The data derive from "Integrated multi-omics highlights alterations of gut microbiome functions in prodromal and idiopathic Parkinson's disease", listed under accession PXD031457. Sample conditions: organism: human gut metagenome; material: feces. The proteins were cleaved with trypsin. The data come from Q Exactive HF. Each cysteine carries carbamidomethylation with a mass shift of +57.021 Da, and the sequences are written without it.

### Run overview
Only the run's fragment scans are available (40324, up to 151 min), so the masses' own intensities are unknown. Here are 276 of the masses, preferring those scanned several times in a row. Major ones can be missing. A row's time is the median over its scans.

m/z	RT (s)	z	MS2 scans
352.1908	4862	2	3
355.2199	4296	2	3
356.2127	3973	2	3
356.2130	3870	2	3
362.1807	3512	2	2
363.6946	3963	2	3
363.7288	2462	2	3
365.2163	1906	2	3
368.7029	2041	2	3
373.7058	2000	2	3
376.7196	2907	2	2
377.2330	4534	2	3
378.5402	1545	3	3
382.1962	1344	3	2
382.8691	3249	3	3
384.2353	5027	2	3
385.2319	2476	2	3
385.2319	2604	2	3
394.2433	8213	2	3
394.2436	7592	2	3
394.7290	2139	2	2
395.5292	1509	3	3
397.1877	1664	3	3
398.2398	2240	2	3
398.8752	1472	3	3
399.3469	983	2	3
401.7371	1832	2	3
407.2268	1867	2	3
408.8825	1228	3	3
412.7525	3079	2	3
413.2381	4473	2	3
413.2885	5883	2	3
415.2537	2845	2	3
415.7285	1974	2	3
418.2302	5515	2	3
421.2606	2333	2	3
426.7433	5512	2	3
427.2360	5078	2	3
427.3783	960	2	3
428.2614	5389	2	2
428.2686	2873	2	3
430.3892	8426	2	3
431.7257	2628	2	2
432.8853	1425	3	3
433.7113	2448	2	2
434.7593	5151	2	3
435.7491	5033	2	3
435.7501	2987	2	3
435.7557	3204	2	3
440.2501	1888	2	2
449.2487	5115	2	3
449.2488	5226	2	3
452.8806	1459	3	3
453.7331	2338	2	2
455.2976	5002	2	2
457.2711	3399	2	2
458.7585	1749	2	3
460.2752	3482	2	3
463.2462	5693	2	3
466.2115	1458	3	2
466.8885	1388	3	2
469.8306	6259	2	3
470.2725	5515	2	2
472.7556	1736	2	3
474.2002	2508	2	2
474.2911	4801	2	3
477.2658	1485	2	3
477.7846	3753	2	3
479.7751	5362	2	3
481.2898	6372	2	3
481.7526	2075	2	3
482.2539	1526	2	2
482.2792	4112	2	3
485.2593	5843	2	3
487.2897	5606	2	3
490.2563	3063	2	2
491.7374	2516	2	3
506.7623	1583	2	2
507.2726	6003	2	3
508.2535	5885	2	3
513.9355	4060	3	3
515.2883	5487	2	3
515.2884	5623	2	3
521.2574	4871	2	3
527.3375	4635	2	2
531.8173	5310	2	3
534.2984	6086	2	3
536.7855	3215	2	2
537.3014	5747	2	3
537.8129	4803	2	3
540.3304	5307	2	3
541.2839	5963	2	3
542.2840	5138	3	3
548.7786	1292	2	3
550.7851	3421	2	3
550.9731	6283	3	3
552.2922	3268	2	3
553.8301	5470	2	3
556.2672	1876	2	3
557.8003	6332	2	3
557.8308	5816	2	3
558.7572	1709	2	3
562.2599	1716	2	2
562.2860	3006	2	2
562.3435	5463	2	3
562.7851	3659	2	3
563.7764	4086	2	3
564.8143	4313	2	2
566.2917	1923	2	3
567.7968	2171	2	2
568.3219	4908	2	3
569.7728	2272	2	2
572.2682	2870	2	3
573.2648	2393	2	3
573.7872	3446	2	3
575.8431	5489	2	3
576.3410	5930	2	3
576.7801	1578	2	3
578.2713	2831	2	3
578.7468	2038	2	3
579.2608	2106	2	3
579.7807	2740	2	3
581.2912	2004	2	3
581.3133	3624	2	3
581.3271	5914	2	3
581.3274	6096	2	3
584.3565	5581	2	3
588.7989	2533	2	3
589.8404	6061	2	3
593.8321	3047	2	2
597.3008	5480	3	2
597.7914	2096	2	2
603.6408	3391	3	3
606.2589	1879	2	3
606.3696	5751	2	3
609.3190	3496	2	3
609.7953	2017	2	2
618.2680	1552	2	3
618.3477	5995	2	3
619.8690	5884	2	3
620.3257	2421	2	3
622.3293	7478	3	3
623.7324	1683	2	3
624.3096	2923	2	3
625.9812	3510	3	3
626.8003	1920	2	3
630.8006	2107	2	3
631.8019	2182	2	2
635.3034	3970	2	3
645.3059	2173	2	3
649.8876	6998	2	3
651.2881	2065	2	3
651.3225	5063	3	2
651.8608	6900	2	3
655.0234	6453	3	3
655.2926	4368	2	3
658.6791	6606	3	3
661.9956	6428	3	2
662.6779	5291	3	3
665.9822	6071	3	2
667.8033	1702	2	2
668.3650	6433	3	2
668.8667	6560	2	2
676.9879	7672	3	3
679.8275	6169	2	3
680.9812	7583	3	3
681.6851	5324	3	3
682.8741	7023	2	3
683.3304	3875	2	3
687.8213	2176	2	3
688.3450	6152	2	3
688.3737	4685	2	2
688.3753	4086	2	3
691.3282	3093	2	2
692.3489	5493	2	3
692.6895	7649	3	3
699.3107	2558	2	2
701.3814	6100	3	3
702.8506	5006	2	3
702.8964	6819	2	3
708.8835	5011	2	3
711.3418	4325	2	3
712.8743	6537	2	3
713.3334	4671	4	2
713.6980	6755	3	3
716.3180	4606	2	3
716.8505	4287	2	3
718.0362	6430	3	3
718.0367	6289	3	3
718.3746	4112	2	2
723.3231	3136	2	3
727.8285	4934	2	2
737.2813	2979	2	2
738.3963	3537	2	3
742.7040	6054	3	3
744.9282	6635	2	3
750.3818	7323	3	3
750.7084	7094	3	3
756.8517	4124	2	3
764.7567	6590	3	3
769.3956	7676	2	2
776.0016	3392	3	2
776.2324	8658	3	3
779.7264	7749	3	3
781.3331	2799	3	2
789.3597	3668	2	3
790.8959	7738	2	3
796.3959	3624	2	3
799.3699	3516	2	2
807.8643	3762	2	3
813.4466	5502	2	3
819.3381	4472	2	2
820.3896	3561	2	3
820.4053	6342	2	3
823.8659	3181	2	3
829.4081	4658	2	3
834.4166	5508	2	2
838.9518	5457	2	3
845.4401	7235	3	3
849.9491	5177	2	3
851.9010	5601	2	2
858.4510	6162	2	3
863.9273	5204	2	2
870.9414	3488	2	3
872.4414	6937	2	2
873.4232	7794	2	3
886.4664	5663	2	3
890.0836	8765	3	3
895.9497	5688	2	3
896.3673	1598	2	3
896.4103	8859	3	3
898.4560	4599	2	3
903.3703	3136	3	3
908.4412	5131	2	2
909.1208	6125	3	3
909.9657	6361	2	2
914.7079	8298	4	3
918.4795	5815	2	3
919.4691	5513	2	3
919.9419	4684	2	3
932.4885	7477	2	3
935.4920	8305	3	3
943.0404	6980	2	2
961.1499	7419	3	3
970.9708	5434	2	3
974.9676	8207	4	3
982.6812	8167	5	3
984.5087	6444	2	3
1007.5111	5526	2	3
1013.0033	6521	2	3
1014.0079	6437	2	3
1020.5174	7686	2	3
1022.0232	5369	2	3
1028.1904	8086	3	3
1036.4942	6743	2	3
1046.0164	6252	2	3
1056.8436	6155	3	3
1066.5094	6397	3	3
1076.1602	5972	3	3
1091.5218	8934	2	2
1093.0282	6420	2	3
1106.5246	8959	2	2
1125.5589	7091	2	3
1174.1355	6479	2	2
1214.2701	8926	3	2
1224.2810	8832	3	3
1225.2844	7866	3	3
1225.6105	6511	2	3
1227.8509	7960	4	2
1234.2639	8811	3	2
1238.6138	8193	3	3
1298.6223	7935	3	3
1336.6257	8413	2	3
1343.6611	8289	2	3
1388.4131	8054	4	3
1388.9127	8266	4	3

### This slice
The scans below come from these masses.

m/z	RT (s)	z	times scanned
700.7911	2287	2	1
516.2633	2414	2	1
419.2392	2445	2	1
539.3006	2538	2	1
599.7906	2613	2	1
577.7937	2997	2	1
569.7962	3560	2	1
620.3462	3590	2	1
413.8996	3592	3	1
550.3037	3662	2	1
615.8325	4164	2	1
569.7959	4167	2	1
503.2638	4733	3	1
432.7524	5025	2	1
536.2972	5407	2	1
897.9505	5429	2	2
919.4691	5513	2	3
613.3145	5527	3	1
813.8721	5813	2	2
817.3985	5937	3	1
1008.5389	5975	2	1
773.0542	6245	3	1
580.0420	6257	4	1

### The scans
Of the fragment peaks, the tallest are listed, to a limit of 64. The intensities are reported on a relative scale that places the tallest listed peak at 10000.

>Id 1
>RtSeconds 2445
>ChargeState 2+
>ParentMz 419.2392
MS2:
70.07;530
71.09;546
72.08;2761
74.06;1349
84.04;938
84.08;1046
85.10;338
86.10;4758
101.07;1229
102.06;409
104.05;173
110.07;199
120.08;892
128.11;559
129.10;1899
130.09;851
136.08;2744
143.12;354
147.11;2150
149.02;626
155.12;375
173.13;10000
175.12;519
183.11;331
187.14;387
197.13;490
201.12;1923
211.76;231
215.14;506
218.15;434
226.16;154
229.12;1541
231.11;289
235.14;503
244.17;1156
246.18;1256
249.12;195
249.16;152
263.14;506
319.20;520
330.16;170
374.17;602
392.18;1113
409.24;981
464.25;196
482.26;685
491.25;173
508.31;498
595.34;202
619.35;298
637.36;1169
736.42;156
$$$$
Hits:
- TVEVYVK - confident, 99%
Explained peaks: 72.08: V immonium; 74.06: a1; 84.04: E-H2O immonium; 84.08: K-NH3 immonium; 102.06: E immonium; 129.10: y1-H2O; 130.09: y1-NH3; 136.08: Y immonium; 147.11: y1; 173.13: a2; 183.11: b2-H2O; 201.12: b2; 229.12: int. VE; 235.14: int. VY-CO; 246.18: y2; 263.14: int. VY; 330.16: b3; 374.17: int. EVY-H2O; 392.18: int. EVY; 409.24: y3; 491.25: int. VEVY; 508.31: y4; 619.35: y5-H2O; 637.36: y5; 736.42: y6

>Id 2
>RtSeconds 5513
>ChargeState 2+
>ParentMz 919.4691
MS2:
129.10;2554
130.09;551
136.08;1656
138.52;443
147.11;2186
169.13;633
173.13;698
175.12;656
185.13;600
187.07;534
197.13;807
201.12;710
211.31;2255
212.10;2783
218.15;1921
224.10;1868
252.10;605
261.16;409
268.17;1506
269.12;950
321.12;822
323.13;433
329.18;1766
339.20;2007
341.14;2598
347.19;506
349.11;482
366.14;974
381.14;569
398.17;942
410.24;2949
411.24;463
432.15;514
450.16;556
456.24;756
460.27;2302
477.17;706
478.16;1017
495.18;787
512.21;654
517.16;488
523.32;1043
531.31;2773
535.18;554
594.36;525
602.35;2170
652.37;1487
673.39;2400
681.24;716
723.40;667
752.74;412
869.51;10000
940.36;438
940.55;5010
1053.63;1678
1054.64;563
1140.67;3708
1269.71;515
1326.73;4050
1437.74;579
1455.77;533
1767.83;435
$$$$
Hits:
- NGPNEGESLAPVAAALEAK - confident, 99%
Explained peaks: 129.10: y1-H2O; 130.09: y1-NH3; 147.11: y1; 169.13: int. PV-CO; 185.13: int. LA; 187.07: int. EG; 197.13: int. PV; 201.12: y2-NH3; 212.10: int. PN; 218.15: y2; 252.10: b3-NH3; 268.17: int. APV; 269.12: b3; 323.13: int. PNE-H2O; 329.18: y3-H2O; 339.20: int. APVA; 341.14: int. PNE; 347.19: y3; 366.14: b4-NH3; 398.17: int. GPNE; 410.24: int. PVAAA; 411.24: int. PVAAA iso1; 460.27: y4; 495.18: b5-NH3; 512.21: b5; 523.32: int. PVAAAL; 531.31: y5; 602.35: y6; 673.39: y7; 681.24: b7-NH3; 869.51: y9; 940.55: y10; 1053.63: y11; 1054.64: y11 iso1; 1140.67: y12; 1269.71: y13; 1326.73: y14; 1437.74: y15-H2O; 1455.77: y15

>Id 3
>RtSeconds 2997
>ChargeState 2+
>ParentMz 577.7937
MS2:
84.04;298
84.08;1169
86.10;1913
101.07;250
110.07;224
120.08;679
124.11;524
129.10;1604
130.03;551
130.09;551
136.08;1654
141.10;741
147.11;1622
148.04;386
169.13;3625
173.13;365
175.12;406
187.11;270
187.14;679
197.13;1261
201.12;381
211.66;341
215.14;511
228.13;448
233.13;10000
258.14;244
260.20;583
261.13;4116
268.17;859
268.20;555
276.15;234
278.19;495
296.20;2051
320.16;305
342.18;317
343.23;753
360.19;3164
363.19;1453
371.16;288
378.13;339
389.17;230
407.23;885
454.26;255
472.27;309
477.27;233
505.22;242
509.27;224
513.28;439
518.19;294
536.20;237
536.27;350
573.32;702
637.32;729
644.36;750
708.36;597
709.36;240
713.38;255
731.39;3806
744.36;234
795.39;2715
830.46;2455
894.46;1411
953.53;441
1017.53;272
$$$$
Hits:
- M(+15.99)LVSATEM(+15.99)LK - confident, 99%
Explained peaks: 84.04: E-H2O immonium; 84.08: K-NH3 immonium; 86.10: L/I immonium; 129.10: y1-H2O; 130.09: y1-NH3; 147.11: y1; 187.11: int. VS; 197.13: b2-CH4SO; 233.13: a2; 258.14: int. VSA; 260.20: y2; 261.13: b2; 296.20: b3-CH4SO; 342.18: b3-H2O; 343.23: y3-CH4SO; 360.19: b3; 378.13: int. TEM(+15.99); 389.17: int. SATE; 407.23: y3; 454.26: b5-CH4SO; 472.27: y4-CH4SO; 536.27: y4; 573.32: y5-CH4SO; 637.32: y5; 644.36: y6-CH4SO; 708.36: y6; 709.36: y6 iso1; 731.39: y7-CH4SO; 795.39: y7; 830.46: y8-CH4SO; 894.46: y8

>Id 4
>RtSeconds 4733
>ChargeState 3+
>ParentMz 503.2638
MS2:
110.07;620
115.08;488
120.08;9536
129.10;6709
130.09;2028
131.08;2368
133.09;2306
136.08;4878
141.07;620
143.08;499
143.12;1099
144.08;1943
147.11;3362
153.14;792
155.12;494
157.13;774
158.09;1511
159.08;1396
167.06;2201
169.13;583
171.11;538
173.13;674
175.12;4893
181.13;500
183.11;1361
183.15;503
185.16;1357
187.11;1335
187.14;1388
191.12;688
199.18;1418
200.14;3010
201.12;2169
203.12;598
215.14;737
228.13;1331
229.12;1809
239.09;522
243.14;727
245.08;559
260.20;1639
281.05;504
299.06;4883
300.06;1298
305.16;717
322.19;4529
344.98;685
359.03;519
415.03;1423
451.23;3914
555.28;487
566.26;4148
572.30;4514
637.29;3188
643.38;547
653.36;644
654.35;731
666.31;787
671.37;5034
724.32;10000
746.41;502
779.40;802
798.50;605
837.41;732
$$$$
Hits:
- KNTIDVLSADEFR - confident, 99%
Explained peaks: 120.08: F immonium; 131.08: int. SA-CO; 141.07: int. SA-H2O; 158.09: y1-NH3; 159.08: int. SA; 173.13: int. LS-CO; 175.12: y1; 183.11: int. LS-H2O; 187.14: int. TI-CO; 201.12: int. LS; 215.14: int. TI; 229.12: int. ID; 245.08: int. DE; 305.16: y2-NH3; 322.19: y2; 451.23: y3; 566.26: y4; 572.30: b5; 637.29: y5; 643.38: a6; 653.36: b6-H2O; 654.35: b6-NH3; 671.37: b6; 724.32: y6; 837.41: y7

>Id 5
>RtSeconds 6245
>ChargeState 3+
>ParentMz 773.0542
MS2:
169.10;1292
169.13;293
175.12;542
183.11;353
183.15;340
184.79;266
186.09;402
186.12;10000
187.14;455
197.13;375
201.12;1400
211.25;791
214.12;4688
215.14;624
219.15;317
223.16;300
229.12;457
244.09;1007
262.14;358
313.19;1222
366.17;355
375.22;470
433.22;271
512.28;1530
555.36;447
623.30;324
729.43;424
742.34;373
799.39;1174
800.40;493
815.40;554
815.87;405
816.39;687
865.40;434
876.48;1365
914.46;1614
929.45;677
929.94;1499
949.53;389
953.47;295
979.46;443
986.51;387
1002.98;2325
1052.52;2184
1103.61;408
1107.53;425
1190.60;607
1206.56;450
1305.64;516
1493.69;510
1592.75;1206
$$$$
Hits:
- NVVFGIRPEDIYDSAEHLDK - confident, 99%
Explained peaks: 186.12: a2; 201.12: int. DI-CO; 214.12: b2; 229.12: int. DI; 262.14: y2; 313.19: b3; 366.17: int. HLD; 375.22: y3; 512.28: y4; 799.39: y7; 800.40: y7 iso1; 929.45: y16^2; 929.94: y16^2 iso1; 1002.98: y17^2; 1052.52: y18^2

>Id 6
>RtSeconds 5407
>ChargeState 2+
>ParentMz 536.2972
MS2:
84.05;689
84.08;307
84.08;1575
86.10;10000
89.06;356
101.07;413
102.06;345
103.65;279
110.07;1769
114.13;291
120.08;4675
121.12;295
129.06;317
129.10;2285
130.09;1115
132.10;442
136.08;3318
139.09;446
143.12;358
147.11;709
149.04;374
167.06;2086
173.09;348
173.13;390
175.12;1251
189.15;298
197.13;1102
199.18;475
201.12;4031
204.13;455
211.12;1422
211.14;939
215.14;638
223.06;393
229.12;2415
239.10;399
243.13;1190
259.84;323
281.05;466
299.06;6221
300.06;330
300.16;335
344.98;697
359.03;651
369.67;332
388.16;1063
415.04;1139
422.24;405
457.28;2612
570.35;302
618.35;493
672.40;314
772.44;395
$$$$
Hits:
- DLAAMIPGVGK - probable, 85%
- something else - unlikely, 15%
Explained peaks: 84.08: K-NH3 immonium; 86.10: L/I immonium; 129.10: y1-H2O; 130.09: y1-NH3; 147.11: y1; 201.12: a2; 204.13: y2; 229.12: b2; 300.16: b3; 422.24: y9^2; 457.28: y5; 570.35: y6; 772.44: y8

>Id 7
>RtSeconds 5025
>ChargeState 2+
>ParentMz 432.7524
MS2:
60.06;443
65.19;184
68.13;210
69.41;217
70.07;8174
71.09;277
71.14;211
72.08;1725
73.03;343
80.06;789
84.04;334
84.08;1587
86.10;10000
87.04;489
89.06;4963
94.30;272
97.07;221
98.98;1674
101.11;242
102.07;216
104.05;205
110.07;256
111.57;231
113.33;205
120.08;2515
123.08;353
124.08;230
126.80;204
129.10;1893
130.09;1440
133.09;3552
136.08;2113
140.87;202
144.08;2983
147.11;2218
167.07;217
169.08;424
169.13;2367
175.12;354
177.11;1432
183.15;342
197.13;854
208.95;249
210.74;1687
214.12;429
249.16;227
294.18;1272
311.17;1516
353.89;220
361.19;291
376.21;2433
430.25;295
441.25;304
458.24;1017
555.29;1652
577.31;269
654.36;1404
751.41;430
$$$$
Hits: none found

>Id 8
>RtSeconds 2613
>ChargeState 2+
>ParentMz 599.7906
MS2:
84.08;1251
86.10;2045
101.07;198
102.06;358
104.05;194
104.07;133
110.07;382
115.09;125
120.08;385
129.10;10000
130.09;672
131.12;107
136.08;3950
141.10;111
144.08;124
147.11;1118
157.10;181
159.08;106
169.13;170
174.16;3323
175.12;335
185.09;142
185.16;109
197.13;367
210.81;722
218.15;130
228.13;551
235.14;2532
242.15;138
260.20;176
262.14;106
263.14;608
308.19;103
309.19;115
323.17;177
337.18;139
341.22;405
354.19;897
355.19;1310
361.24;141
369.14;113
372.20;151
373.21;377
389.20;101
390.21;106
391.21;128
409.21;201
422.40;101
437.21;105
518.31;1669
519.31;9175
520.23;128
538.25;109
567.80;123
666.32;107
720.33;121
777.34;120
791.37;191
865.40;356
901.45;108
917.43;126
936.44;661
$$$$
Hits:
- YVAAQQEFDK - confident, 99%
Explained peaks: 84.08: K-NH3 immonium; 101.07: Q immonium; 102.06: E immonium; 120.08: F immonium; 129.10: y1-H2O; 130.09: y1-NH3; 136.08: Y immonium; 147.11: y1; 235.14: a2; 242.15: int. VAA; 262.14: y2; 263.14: b2; 409.21: y3; 520.23: y4-H2O; 538.25: y4; 666.32: y5; 777.34: y6-NH3; 865.40: y7; 936.44: y8

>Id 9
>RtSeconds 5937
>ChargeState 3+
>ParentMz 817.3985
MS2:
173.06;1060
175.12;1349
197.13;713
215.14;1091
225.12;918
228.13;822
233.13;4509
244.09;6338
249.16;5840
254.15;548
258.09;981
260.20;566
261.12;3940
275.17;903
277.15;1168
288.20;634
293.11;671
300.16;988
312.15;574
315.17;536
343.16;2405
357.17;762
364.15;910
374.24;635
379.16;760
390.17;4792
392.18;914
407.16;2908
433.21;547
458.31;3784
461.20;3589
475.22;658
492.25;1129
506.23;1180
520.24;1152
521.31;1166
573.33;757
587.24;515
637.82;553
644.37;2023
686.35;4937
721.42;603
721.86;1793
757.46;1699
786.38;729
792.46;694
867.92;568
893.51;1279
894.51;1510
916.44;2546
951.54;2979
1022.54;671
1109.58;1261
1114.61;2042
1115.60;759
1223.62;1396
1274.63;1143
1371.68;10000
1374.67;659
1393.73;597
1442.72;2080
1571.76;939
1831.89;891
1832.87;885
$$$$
Hits:
- YIDGAVPYEAPCYGHLADAVIR - confident, 99%
Explained peaks: 173.06: int. DG; 175.12: y1; 197.13: int. VP; 228.13: int. GAV; 233.13: int. PY-CO; 244.09: int. DGA; 249.16: a2; 258.09: int. PC; 261.12: int. PY; 277.15: b2; 288.20: y2; 293.11: int. YE; 300.16: int. LAD; 343.16: int. DGAV; 357.17: int. IDGA; 364.15: int. YEA; 390.17: int. PYE; 392.18: b3; 458.31: y4; 461.20: int. PYEA; 492.25: a5; 520.24: b5; 573.33: y5; 637.82: y11^2; 644.37: y6; 686.35: y12^2; 721.86: y13^2; 757.46: y7; 786.38: y14^2; 867.92: y15^2; 894.51: y8; 916.44: y16^2; 951.54: y9; 1114.61: y10; 1115.60: y10 iso1; 1274.63: y11; 1371.68: y12; 1442.72: y13; 1571.76: y14

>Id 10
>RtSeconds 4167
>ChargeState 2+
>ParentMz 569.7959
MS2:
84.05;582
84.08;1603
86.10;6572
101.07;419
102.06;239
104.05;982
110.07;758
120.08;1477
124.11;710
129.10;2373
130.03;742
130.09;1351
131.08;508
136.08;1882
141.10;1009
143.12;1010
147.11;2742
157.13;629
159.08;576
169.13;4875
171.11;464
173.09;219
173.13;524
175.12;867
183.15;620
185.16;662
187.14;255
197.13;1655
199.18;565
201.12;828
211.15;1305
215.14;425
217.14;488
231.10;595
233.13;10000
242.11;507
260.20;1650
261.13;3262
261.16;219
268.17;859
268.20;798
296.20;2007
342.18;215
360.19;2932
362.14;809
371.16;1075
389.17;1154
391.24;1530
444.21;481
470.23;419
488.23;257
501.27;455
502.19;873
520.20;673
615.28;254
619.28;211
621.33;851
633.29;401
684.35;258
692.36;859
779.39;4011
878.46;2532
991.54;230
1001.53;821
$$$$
Compared with scan 3, the neutral mass is about 16.00 Da lighter. Recurring here: scan 3's b2, b3, y1 and y2. Moved by the same mass: scan 3's y3 to 391.24, y5 to 621.33, y6 to 692.36, y7 to 779.39, y8 to 878.46.
Hits:
- M(+15.99)LVSATEMLK - confident, 99%
Explained peaks: 84.05: E-H2O immonium; 84.08: K-NH3 immonium; 86.10: L/I immonium; 102.06: E immonium; 104.05: M immonium; 129.10: y1-H2O; 130.09: y1-NH3; 131.08: int. SA-CO; 147.11: y1; 159.08: int. SA; 173.09: int. AT; 197.13: b2-CH4SO; 231.10: int. TE; 233.13: a2; 260.20: y2; 261.13: b2; 296.20: b3-CH4SO; 342.18: b3-H2O; 360.19: b3; 362.14: int. TEM; 389.17: int. SATE; 391.24: y3; 621.33: y5; 684.35: b7-CH4SO; 692.36: y6; 779.39: y7; 878.46: y8; 991.54: y9

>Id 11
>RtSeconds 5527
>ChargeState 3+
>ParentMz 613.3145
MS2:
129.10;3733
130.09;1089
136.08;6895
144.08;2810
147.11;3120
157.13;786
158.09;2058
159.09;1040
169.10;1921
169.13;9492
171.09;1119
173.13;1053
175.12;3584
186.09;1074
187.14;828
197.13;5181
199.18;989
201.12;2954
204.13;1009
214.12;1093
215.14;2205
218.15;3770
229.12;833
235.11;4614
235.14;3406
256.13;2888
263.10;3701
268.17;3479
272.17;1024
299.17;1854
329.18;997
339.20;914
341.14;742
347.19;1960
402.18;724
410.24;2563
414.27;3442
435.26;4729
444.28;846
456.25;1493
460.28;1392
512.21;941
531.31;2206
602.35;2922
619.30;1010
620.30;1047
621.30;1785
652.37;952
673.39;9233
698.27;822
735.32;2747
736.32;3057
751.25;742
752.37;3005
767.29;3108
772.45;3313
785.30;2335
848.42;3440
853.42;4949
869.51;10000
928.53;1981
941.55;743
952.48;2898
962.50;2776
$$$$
Same neutral mass as scan 2, in a different charge state and at about the same time. The peaks in common include that scan's y1, y2, y3, y4, y5, y6, y7 and y9.
Hits:
- NGPNEGESLAPVAAALEAK - confident, 99%
Explained peaks: 129.10: y1-H2O; 130.09: y1-NH3; 147.11: y1; 201.12: y2-NH3; 214.12: int. AAA; 218.15: y2; 268.17: int. APV; 329.18: y3-H2O; 339.20: int. APVA; 341.14: int. PNE; 347.19: y3; 410.24: int. PVAAA; 435.26: y9^2; 460.28: y4; 512.21: b5; 531.31: y5; 602.35: y6; 673.39: y7; 698.27: b7; 767.29: b8-H2O; 772.45: y8; 785.30: b8; 869.51: y9

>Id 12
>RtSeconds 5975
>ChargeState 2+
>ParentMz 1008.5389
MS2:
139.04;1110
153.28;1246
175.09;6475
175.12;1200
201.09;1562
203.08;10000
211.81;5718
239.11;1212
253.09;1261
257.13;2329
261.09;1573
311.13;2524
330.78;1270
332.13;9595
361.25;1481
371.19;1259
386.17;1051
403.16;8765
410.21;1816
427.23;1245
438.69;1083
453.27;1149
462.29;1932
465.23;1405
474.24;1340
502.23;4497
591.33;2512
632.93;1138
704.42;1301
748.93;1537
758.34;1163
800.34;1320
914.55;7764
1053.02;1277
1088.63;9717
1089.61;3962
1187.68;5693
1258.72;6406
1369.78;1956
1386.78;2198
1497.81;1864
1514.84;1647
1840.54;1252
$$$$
Hits:
- AMEAVQQAVSSPLLETTIK - confident, 99%
Explained peaks: 175.09: a2; 201.09: int. EA; 203.08: b2; 257.13: int. QQ; 261.09: int. ME; 332.13: b3; 361.25: y3; 371.19: int. VSSP; 403.16: b4; 427.23: int. AVQQ; 453.27: int. PLLE; 462.29: y4; 474.24: a5; 502.23: b5; 591.33: y5; 704.42: y6; 748.93: y14-H2O^2; 758.34: b7; 914.55: y8; 1088.63: y10; 1187.68: y11; 1258.72: y12; 1369.78: y13-NH3; 1386.78: y13; 1497.81: y14-NH3; 1514.84: y14

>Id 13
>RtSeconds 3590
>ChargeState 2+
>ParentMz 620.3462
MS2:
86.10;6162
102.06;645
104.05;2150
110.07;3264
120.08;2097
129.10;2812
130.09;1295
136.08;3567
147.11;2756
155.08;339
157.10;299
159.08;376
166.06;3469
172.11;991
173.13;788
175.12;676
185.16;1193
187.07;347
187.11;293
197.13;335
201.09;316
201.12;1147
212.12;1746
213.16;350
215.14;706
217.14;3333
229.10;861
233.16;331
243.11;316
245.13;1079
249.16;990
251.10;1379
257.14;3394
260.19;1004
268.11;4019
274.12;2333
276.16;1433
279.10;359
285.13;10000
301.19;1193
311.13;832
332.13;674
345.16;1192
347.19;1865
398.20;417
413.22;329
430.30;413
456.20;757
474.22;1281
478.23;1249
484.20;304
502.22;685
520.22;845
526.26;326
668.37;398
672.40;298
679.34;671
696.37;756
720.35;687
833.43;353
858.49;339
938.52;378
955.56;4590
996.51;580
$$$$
Hits:
- FHPSVNQGILK - confident, 99%
Explained peaks: 86.10: L/I immonium; 110.07: H immonium; 120.08: F immonium; 129.10: y1-H2O; 130.09: y1-NH3; 147.11: y1; 257.14: a2; 260.19: y2; 285.13: b2; 398.20: int. PSVN; 413.22: int. NQGI; 430.30: y4; 526.26: int. PSVNQ; 672.40: y6; 858.49: y8; 938.52: y9-NH3; 955.56: y9

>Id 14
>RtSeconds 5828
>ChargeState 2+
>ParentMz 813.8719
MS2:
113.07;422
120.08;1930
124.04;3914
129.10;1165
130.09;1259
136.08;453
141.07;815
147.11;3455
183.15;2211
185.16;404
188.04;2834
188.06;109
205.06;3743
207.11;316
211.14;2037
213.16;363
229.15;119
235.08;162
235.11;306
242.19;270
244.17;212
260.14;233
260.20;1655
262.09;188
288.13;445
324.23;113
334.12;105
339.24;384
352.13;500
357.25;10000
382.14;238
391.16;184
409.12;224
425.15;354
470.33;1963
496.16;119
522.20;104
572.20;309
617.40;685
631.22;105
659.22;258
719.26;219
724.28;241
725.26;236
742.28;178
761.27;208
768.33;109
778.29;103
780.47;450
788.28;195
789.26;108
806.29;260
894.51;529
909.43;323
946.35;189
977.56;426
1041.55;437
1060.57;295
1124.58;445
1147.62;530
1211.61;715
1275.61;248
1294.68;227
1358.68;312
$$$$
Hits:
- GM(+15.99)FSM(+15.99)MNYYLPLK - probable, 95%
Explained peaks: 120.08: F immonium; 129.10: y1-H2O; 130.09: y1-NH3; 136.08: Y immonium; 141.07: b2-CH4SO; 147.11: y1; 183.15: int. LP-CO; 205.06: b2; 207.11: int. FS-CO; 211.14: int. LP; 235.08: int. SM(+15.99); 235.11: int. FS; 242.19: y2-H2O; 260.20: y2; 288.13: b3-CH4SO; 324.23: int. LPL; 334.12: b3-H2O; 339.24: y3-H2O; 352.13: b3; 357.25: y3; 382.14: int. M(+15.99)FS; 470.33: y4; 522.20: b5-CH4SO; 1041.55: y8; 1124.58: y9-CH4SO; 1211.61: y10-CH4SO; 1275.61: y10; 1358.68: y11-CH4SO

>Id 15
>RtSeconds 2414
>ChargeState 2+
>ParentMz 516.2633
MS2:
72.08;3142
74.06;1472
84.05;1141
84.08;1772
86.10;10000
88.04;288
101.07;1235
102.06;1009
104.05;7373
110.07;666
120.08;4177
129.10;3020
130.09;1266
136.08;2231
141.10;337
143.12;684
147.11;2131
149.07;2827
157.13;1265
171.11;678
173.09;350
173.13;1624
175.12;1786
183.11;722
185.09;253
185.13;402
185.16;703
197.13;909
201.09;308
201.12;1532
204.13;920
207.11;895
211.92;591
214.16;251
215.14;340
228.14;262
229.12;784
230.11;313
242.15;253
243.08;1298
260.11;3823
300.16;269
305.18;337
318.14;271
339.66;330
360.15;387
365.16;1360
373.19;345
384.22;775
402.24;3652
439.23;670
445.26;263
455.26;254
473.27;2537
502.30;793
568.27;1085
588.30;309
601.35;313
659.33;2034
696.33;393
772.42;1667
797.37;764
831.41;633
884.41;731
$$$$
Hits:
- MQIADAPTGK - confident, 99%
Explained peaks: 74.06: T immonium; 84.05: Q-NH3 immonium; 84.08: K-NH3 immonium; 86.10: L/I immonium; 88.04: D immonium; 101.07: Q immonium; 104.05: M immonium; 129.10: y1-H2O; 130.09: y1-NH3; 147.11: y1; 157.13: int. IA-CO; 185.13: int. IA; 204.13: y2; 214.16: int. QI-CO; 228.14: y5-H2O^2; 242.15: int. QI; 243.08: b2-NH3; 260.11: b2; 300.16: int. IAD; 305.18: y3; 373.19: b3; 384.22: y4-H2O; 402.24: y4; 455.26: y5-H2O; 473.27: y5; 588.30: y6; 659.33: y7; 772.42: y8

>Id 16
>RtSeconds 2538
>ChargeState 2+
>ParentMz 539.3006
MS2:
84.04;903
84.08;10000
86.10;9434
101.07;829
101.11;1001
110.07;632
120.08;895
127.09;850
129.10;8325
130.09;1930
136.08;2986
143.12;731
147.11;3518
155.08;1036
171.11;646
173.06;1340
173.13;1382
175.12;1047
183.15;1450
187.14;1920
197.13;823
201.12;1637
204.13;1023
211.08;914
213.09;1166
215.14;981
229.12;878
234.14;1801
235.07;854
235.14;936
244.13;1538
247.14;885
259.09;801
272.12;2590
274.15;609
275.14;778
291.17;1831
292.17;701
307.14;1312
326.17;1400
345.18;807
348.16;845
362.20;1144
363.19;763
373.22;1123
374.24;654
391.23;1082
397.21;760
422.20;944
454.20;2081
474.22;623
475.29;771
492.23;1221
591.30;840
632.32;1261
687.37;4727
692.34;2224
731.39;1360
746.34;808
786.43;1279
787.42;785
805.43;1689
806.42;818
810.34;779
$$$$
Hits:
- KYVPDLASGK - confident, 99%
Explained peaks: 84.08: K-NH3 immonium; 86.10: L/I immonium; 101.11: a1; 129.10: y1-H2O; 130.09: y1-NH3; 136.08: Y immonium; 147.11: y1; 204.13: y2; 274.15: b2-H2O; 275.14: b2-NH3; 291.17: y3; 292.17: b2; 326.17: int. PDL; 345.18: y4-NH3; 362.20: y4; 373.22: b3-H2O; 391.23: b3; 397.21: int. PDLA; 475.29: y5; 687.37: y7; 786.43: y8

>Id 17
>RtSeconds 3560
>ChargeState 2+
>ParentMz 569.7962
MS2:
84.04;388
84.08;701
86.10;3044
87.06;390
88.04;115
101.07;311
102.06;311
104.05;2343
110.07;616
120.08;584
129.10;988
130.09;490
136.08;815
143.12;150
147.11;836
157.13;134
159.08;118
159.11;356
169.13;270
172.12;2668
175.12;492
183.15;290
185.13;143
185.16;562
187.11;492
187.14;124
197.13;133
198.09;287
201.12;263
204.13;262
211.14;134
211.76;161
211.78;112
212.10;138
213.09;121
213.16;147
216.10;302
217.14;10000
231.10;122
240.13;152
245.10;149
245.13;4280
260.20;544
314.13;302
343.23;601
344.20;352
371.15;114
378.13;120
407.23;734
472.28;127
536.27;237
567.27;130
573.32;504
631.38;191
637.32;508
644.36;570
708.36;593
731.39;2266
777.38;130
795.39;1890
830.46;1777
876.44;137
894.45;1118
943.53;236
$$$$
Relative to scan 3, the neutral mass is about 15.99 Da lighter. The peaks in common include that scan's y1, y2, y3, y4, y5, y6, y7 and y8. Shifted by that mass: that scan's b2 to 245.13, b3 to 344.20.
Hits:
- MLVSATEM(+15.99)LK - confident, 99%
Explained peaks: 84.04: E-H2O immonium; 84.08: K-NH3 immonium; 86.10: L/I immonium; 102.06: E immonium; 104.05: M immonium; 129.10: y1-H2O; 130.09: y1-NH3; 147.11: y1; 159.08: int. SA; 159.11: int. VS-CO; 185.16: int. LV-CO; 187.11: int. VS; 213.09: int. TE-H2O; 213.16: int. LV; 217.14: a2; 231.10: int. TE; 245.13: b2; 260.20: y2; 343.23: y3-CH4SO; 344.20: b3; 378.13: int. TEM(+15.99); 407.23: y3; 472.28: y4-CH4SO; 536.27: y4; 573.32: y5-CH4SO; 637.32: y5; 644.36: y6-CH4SO; 708.36: y6; 731.39: y7-CH4SO; 777.38: y7-H2O; 795.39: y7; 830.46: y8-CH4SO; 894.45: y8; 943.53: y9-CH4SO

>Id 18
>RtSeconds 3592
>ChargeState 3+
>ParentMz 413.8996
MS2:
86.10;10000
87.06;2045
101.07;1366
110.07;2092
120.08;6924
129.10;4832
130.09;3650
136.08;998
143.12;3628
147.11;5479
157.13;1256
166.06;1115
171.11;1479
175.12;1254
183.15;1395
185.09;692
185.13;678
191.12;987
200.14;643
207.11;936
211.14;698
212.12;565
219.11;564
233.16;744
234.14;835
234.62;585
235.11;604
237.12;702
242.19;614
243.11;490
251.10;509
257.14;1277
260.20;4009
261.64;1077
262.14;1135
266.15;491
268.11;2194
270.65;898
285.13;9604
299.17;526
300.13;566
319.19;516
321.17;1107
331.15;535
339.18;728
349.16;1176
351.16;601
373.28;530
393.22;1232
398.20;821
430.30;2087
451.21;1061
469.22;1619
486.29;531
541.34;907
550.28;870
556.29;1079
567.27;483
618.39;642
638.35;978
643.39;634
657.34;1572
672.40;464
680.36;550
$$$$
Same neutral mass as scan 13, in a different charge state and at about the same time. The peaks in common include that scan's b2, y1, y2, y4 and y6.
Hits:
- FHPSVNQGILK - confident, 99%
Explained peaks: 86.10: L/I immonium; 87.06: N immonium; 101.07: Q immonium; 110.07: H immonium; 120.08: F immonium; 129.10: y1-H2O; 130.09: y1-NH3; 143.12: int. GI-CO; 147.11: y1; 171.11: int. GI; 185.09: int. PS; 235.11: b4^2; 242.19: y2-H2O; 243.11: int. NQ; 257.14: a2; 260.20: y2; 285.13: b2; 299.17: int. QGI; 300.13: int. NQG; 319.19: y9^3; 373.28: y3; 398.20: int. PSVN; 430.30: y4; 451.21: b4-H2O; 469.22: b4; 541.34: y5-NH3; 550.28: b5-H2O; 672.40: y6

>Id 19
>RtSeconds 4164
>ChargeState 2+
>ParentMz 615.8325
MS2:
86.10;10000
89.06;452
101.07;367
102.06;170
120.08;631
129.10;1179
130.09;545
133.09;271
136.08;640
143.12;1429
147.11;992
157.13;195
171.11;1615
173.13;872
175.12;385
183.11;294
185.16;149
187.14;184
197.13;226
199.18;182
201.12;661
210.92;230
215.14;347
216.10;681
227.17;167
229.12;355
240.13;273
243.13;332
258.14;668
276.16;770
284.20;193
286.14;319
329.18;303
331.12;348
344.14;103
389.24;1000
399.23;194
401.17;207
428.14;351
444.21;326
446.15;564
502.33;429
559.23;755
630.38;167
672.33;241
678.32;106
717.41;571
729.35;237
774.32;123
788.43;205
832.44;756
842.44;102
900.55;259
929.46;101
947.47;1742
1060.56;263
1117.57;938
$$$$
Hits:
- LGLDDSQIIEK - confident, 99%
Explained peaks: 86.10: L/I immonium; 101.07: Q immonium; 102.06: E immonium; 129.10: y1-H2O; 130.09: y1-NH3; 143.12: a2; 147.11: y1; 171.11: b2; 199.18: int. II-CO; 201.12: int. LD-CO; 215.14: int. IE-CO; 216.10: int. SQ; 227.17: int. II; 229.12: int. LD; 243.13: int. IE; 258.14: y2-H2O; 276.16: y2; 284.20: b3; 286.14: int. GLD; 329.18: int. SQI; 331.12: int. DSQ; 344.14: int. LDD; 389.24: y3; 399.23: b4; 401.17: int. GLDD; 444.21: int. DSQI; 446.15: int. DDSQ; 502.33: y4; 630.38: y5; 717.41: y6; 729.35: b7; 832.44: y7; 842.44: b8; 929.46: y8-H2O; 947.47: y8; 1060.56: y9; 1117.57: y10

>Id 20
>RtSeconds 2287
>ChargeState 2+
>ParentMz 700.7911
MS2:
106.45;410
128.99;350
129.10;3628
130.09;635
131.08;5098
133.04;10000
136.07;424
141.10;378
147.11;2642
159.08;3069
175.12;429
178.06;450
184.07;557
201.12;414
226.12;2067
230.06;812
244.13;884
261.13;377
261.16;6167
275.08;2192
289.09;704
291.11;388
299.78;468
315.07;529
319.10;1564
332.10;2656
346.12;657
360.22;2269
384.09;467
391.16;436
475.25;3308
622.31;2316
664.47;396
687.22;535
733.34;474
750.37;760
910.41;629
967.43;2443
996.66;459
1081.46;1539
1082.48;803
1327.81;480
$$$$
Hits:
- SACNGCQFDVNK picked at isotope +1 - confident, 99%
Explained peaks: 129.10: y1-H2O; 130.09: y1-NH3; 131.08: a2; 133.04: C(cam) immonium; 147.11: y1; 159.08: b2; 244.13: y2-NH3; 261.16: y2; 275.08: int. CN; 289.09: int. CQ; 291.11: a3; 319.10: b3; 332.10: int. CNG; 346.12: int. ACN; 360.22: y3; 391.16: int. QFD; 475.25: y4; 622.31: y5; 733.34: y6-NH3; 750.37: y6; 910.41: y7; 967.43: y8; 1081.46: y9; 1082.48: y9 iso1

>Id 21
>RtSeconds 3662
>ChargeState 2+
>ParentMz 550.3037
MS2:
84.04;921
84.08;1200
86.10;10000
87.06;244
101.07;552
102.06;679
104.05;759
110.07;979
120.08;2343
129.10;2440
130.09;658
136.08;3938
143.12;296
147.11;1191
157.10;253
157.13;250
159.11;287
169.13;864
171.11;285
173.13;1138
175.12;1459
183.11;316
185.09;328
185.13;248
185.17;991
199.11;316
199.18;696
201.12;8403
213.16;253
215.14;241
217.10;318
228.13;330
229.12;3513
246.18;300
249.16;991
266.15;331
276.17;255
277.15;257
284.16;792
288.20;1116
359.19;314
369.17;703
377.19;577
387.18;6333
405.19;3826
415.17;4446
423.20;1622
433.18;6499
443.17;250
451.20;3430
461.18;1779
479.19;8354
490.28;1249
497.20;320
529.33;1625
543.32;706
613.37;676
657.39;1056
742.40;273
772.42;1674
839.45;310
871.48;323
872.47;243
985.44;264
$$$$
Hits: unknown

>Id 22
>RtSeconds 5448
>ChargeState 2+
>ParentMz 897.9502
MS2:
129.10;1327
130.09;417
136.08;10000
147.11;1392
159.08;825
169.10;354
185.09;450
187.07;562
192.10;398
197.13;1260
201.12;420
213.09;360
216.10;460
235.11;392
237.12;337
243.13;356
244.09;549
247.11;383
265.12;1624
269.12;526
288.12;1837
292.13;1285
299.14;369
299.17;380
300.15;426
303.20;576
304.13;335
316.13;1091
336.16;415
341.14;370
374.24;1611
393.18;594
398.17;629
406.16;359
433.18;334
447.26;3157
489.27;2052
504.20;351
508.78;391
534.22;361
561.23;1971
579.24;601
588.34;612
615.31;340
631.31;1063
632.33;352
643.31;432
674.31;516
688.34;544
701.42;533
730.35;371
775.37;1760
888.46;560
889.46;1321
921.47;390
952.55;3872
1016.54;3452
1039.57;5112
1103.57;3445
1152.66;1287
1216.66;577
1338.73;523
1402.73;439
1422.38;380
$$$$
Hits:
- GAYTGEISPAM(+15.99)LVDAGVK - confident, 99%
Explained peaks: 129.10: y1-H2O; 130.09: y1-NH3; 136.08: Y immonium; 147.11: y1; 159.08: int. TG; 169.10: int. PA; 185.09: int. SP; 187.07: int. GE; 201.12: int. IS; 235.11: int. AY; 237.12: int. YT-CO; 243.13: int. EI; 244.09: int. DAG; 247.11: int. YT-H2O; 265.12: int. YT; 288.12: int. TGE; 292.13: b3; 300.15: int. GEI; 303.20: y3; 316.13: int. PAM(+15.99); 336.16: int. AYT; 374.24: y4; 393.18: b4; 489.27: y5; 508.78: y10^2; 561.23: b6-H2O; 579.24: b6; 588.34: y6; 643.31: int. PAM(+15.99)LVD; 674.31: b7-H2O; 701.42: y7; 952.55: y10-CH4SO; 1016.54: y10; 1039.57: y11-CH4SO; 1103.57: y11; 1152.66: y12-CH4SO; 1216.66: y12; 1338.73: y14-CH4SO; 1402.73: y14

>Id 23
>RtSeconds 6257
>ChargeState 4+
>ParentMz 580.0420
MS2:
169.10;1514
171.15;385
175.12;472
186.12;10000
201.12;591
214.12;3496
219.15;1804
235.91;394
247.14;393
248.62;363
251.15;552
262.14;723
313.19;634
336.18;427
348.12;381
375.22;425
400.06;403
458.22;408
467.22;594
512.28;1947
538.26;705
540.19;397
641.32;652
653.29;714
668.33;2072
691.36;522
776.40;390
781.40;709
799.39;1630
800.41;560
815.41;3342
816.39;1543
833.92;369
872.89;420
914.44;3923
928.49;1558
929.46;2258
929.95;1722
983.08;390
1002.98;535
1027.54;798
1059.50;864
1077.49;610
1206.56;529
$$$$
Same neutral mass as scan 5, in a different charge state and at about the same time. Shared peaks include that scan's b2, b3, y2, y3, y4, y7, y16^2 and y17^2.
Hits:
- NVVFGIRPEDIYDSAEHLDK - confident, 99%
Explained peaks: 186.12: a2; 214.12: b2; 219.15: int. VF-CO; 247.14: int. VF; 251.15: int. HL; 262.14: y2; 313.19: b3; 375.22: y3; 512.28: y4; 641.32: y5; 653.29: y11^2; 799.39: y7; 800.41: y7 iso1; 929.46: y16^2; 929.95: y16^2 iso1; 1002.98: y17^2; 1077.49: y9

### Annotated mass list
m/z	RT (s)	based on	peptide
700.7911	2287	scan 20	SACNGCQFDVNK picked at isotope +1
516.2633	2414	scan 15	MQIADAPTGK
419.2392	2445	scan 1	TVEVYVK
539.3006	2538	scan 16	KYVPDLASGK
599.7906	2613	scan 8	YVAAQQEFDK
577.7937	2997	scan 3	M(+15.99)LVSATEM(+15.99)LK
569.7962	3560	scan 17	MLVSATEM(+15.99)LK
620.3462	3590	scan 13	FHPSVNQGILK
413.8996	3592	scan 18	FHPSVNQGILK
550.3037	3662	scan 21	unknown
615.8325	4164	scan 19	LGLDDSQIIEK
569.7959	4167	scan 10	M(+15.99)LVSATEMLK
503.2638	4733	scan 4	KNTIDVLSADEFR
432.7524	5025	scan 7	unknown
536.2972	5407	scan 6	DLAAMIPGVGK
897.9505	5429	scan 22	GAYTGEISPAM(+15.99)LVDAGVK
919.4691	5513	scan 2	NGPNEGESLAPVAAALEAK
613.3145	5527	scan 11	NGPNEGESLAPVAAALEAK
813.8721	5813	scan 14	GM(+15.99)FSM(+15.99)MNYYLPLK
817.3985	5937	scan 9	YIDGAVPYEAPCYGHLADAVIR
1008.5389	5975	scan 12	AMEAVQQAVSSPLLETTIK
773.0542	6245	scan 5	NVVFGIRPEDIYDSAEHLDK
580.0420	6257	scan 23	NVVFGIRPEDIYDSAEHLDK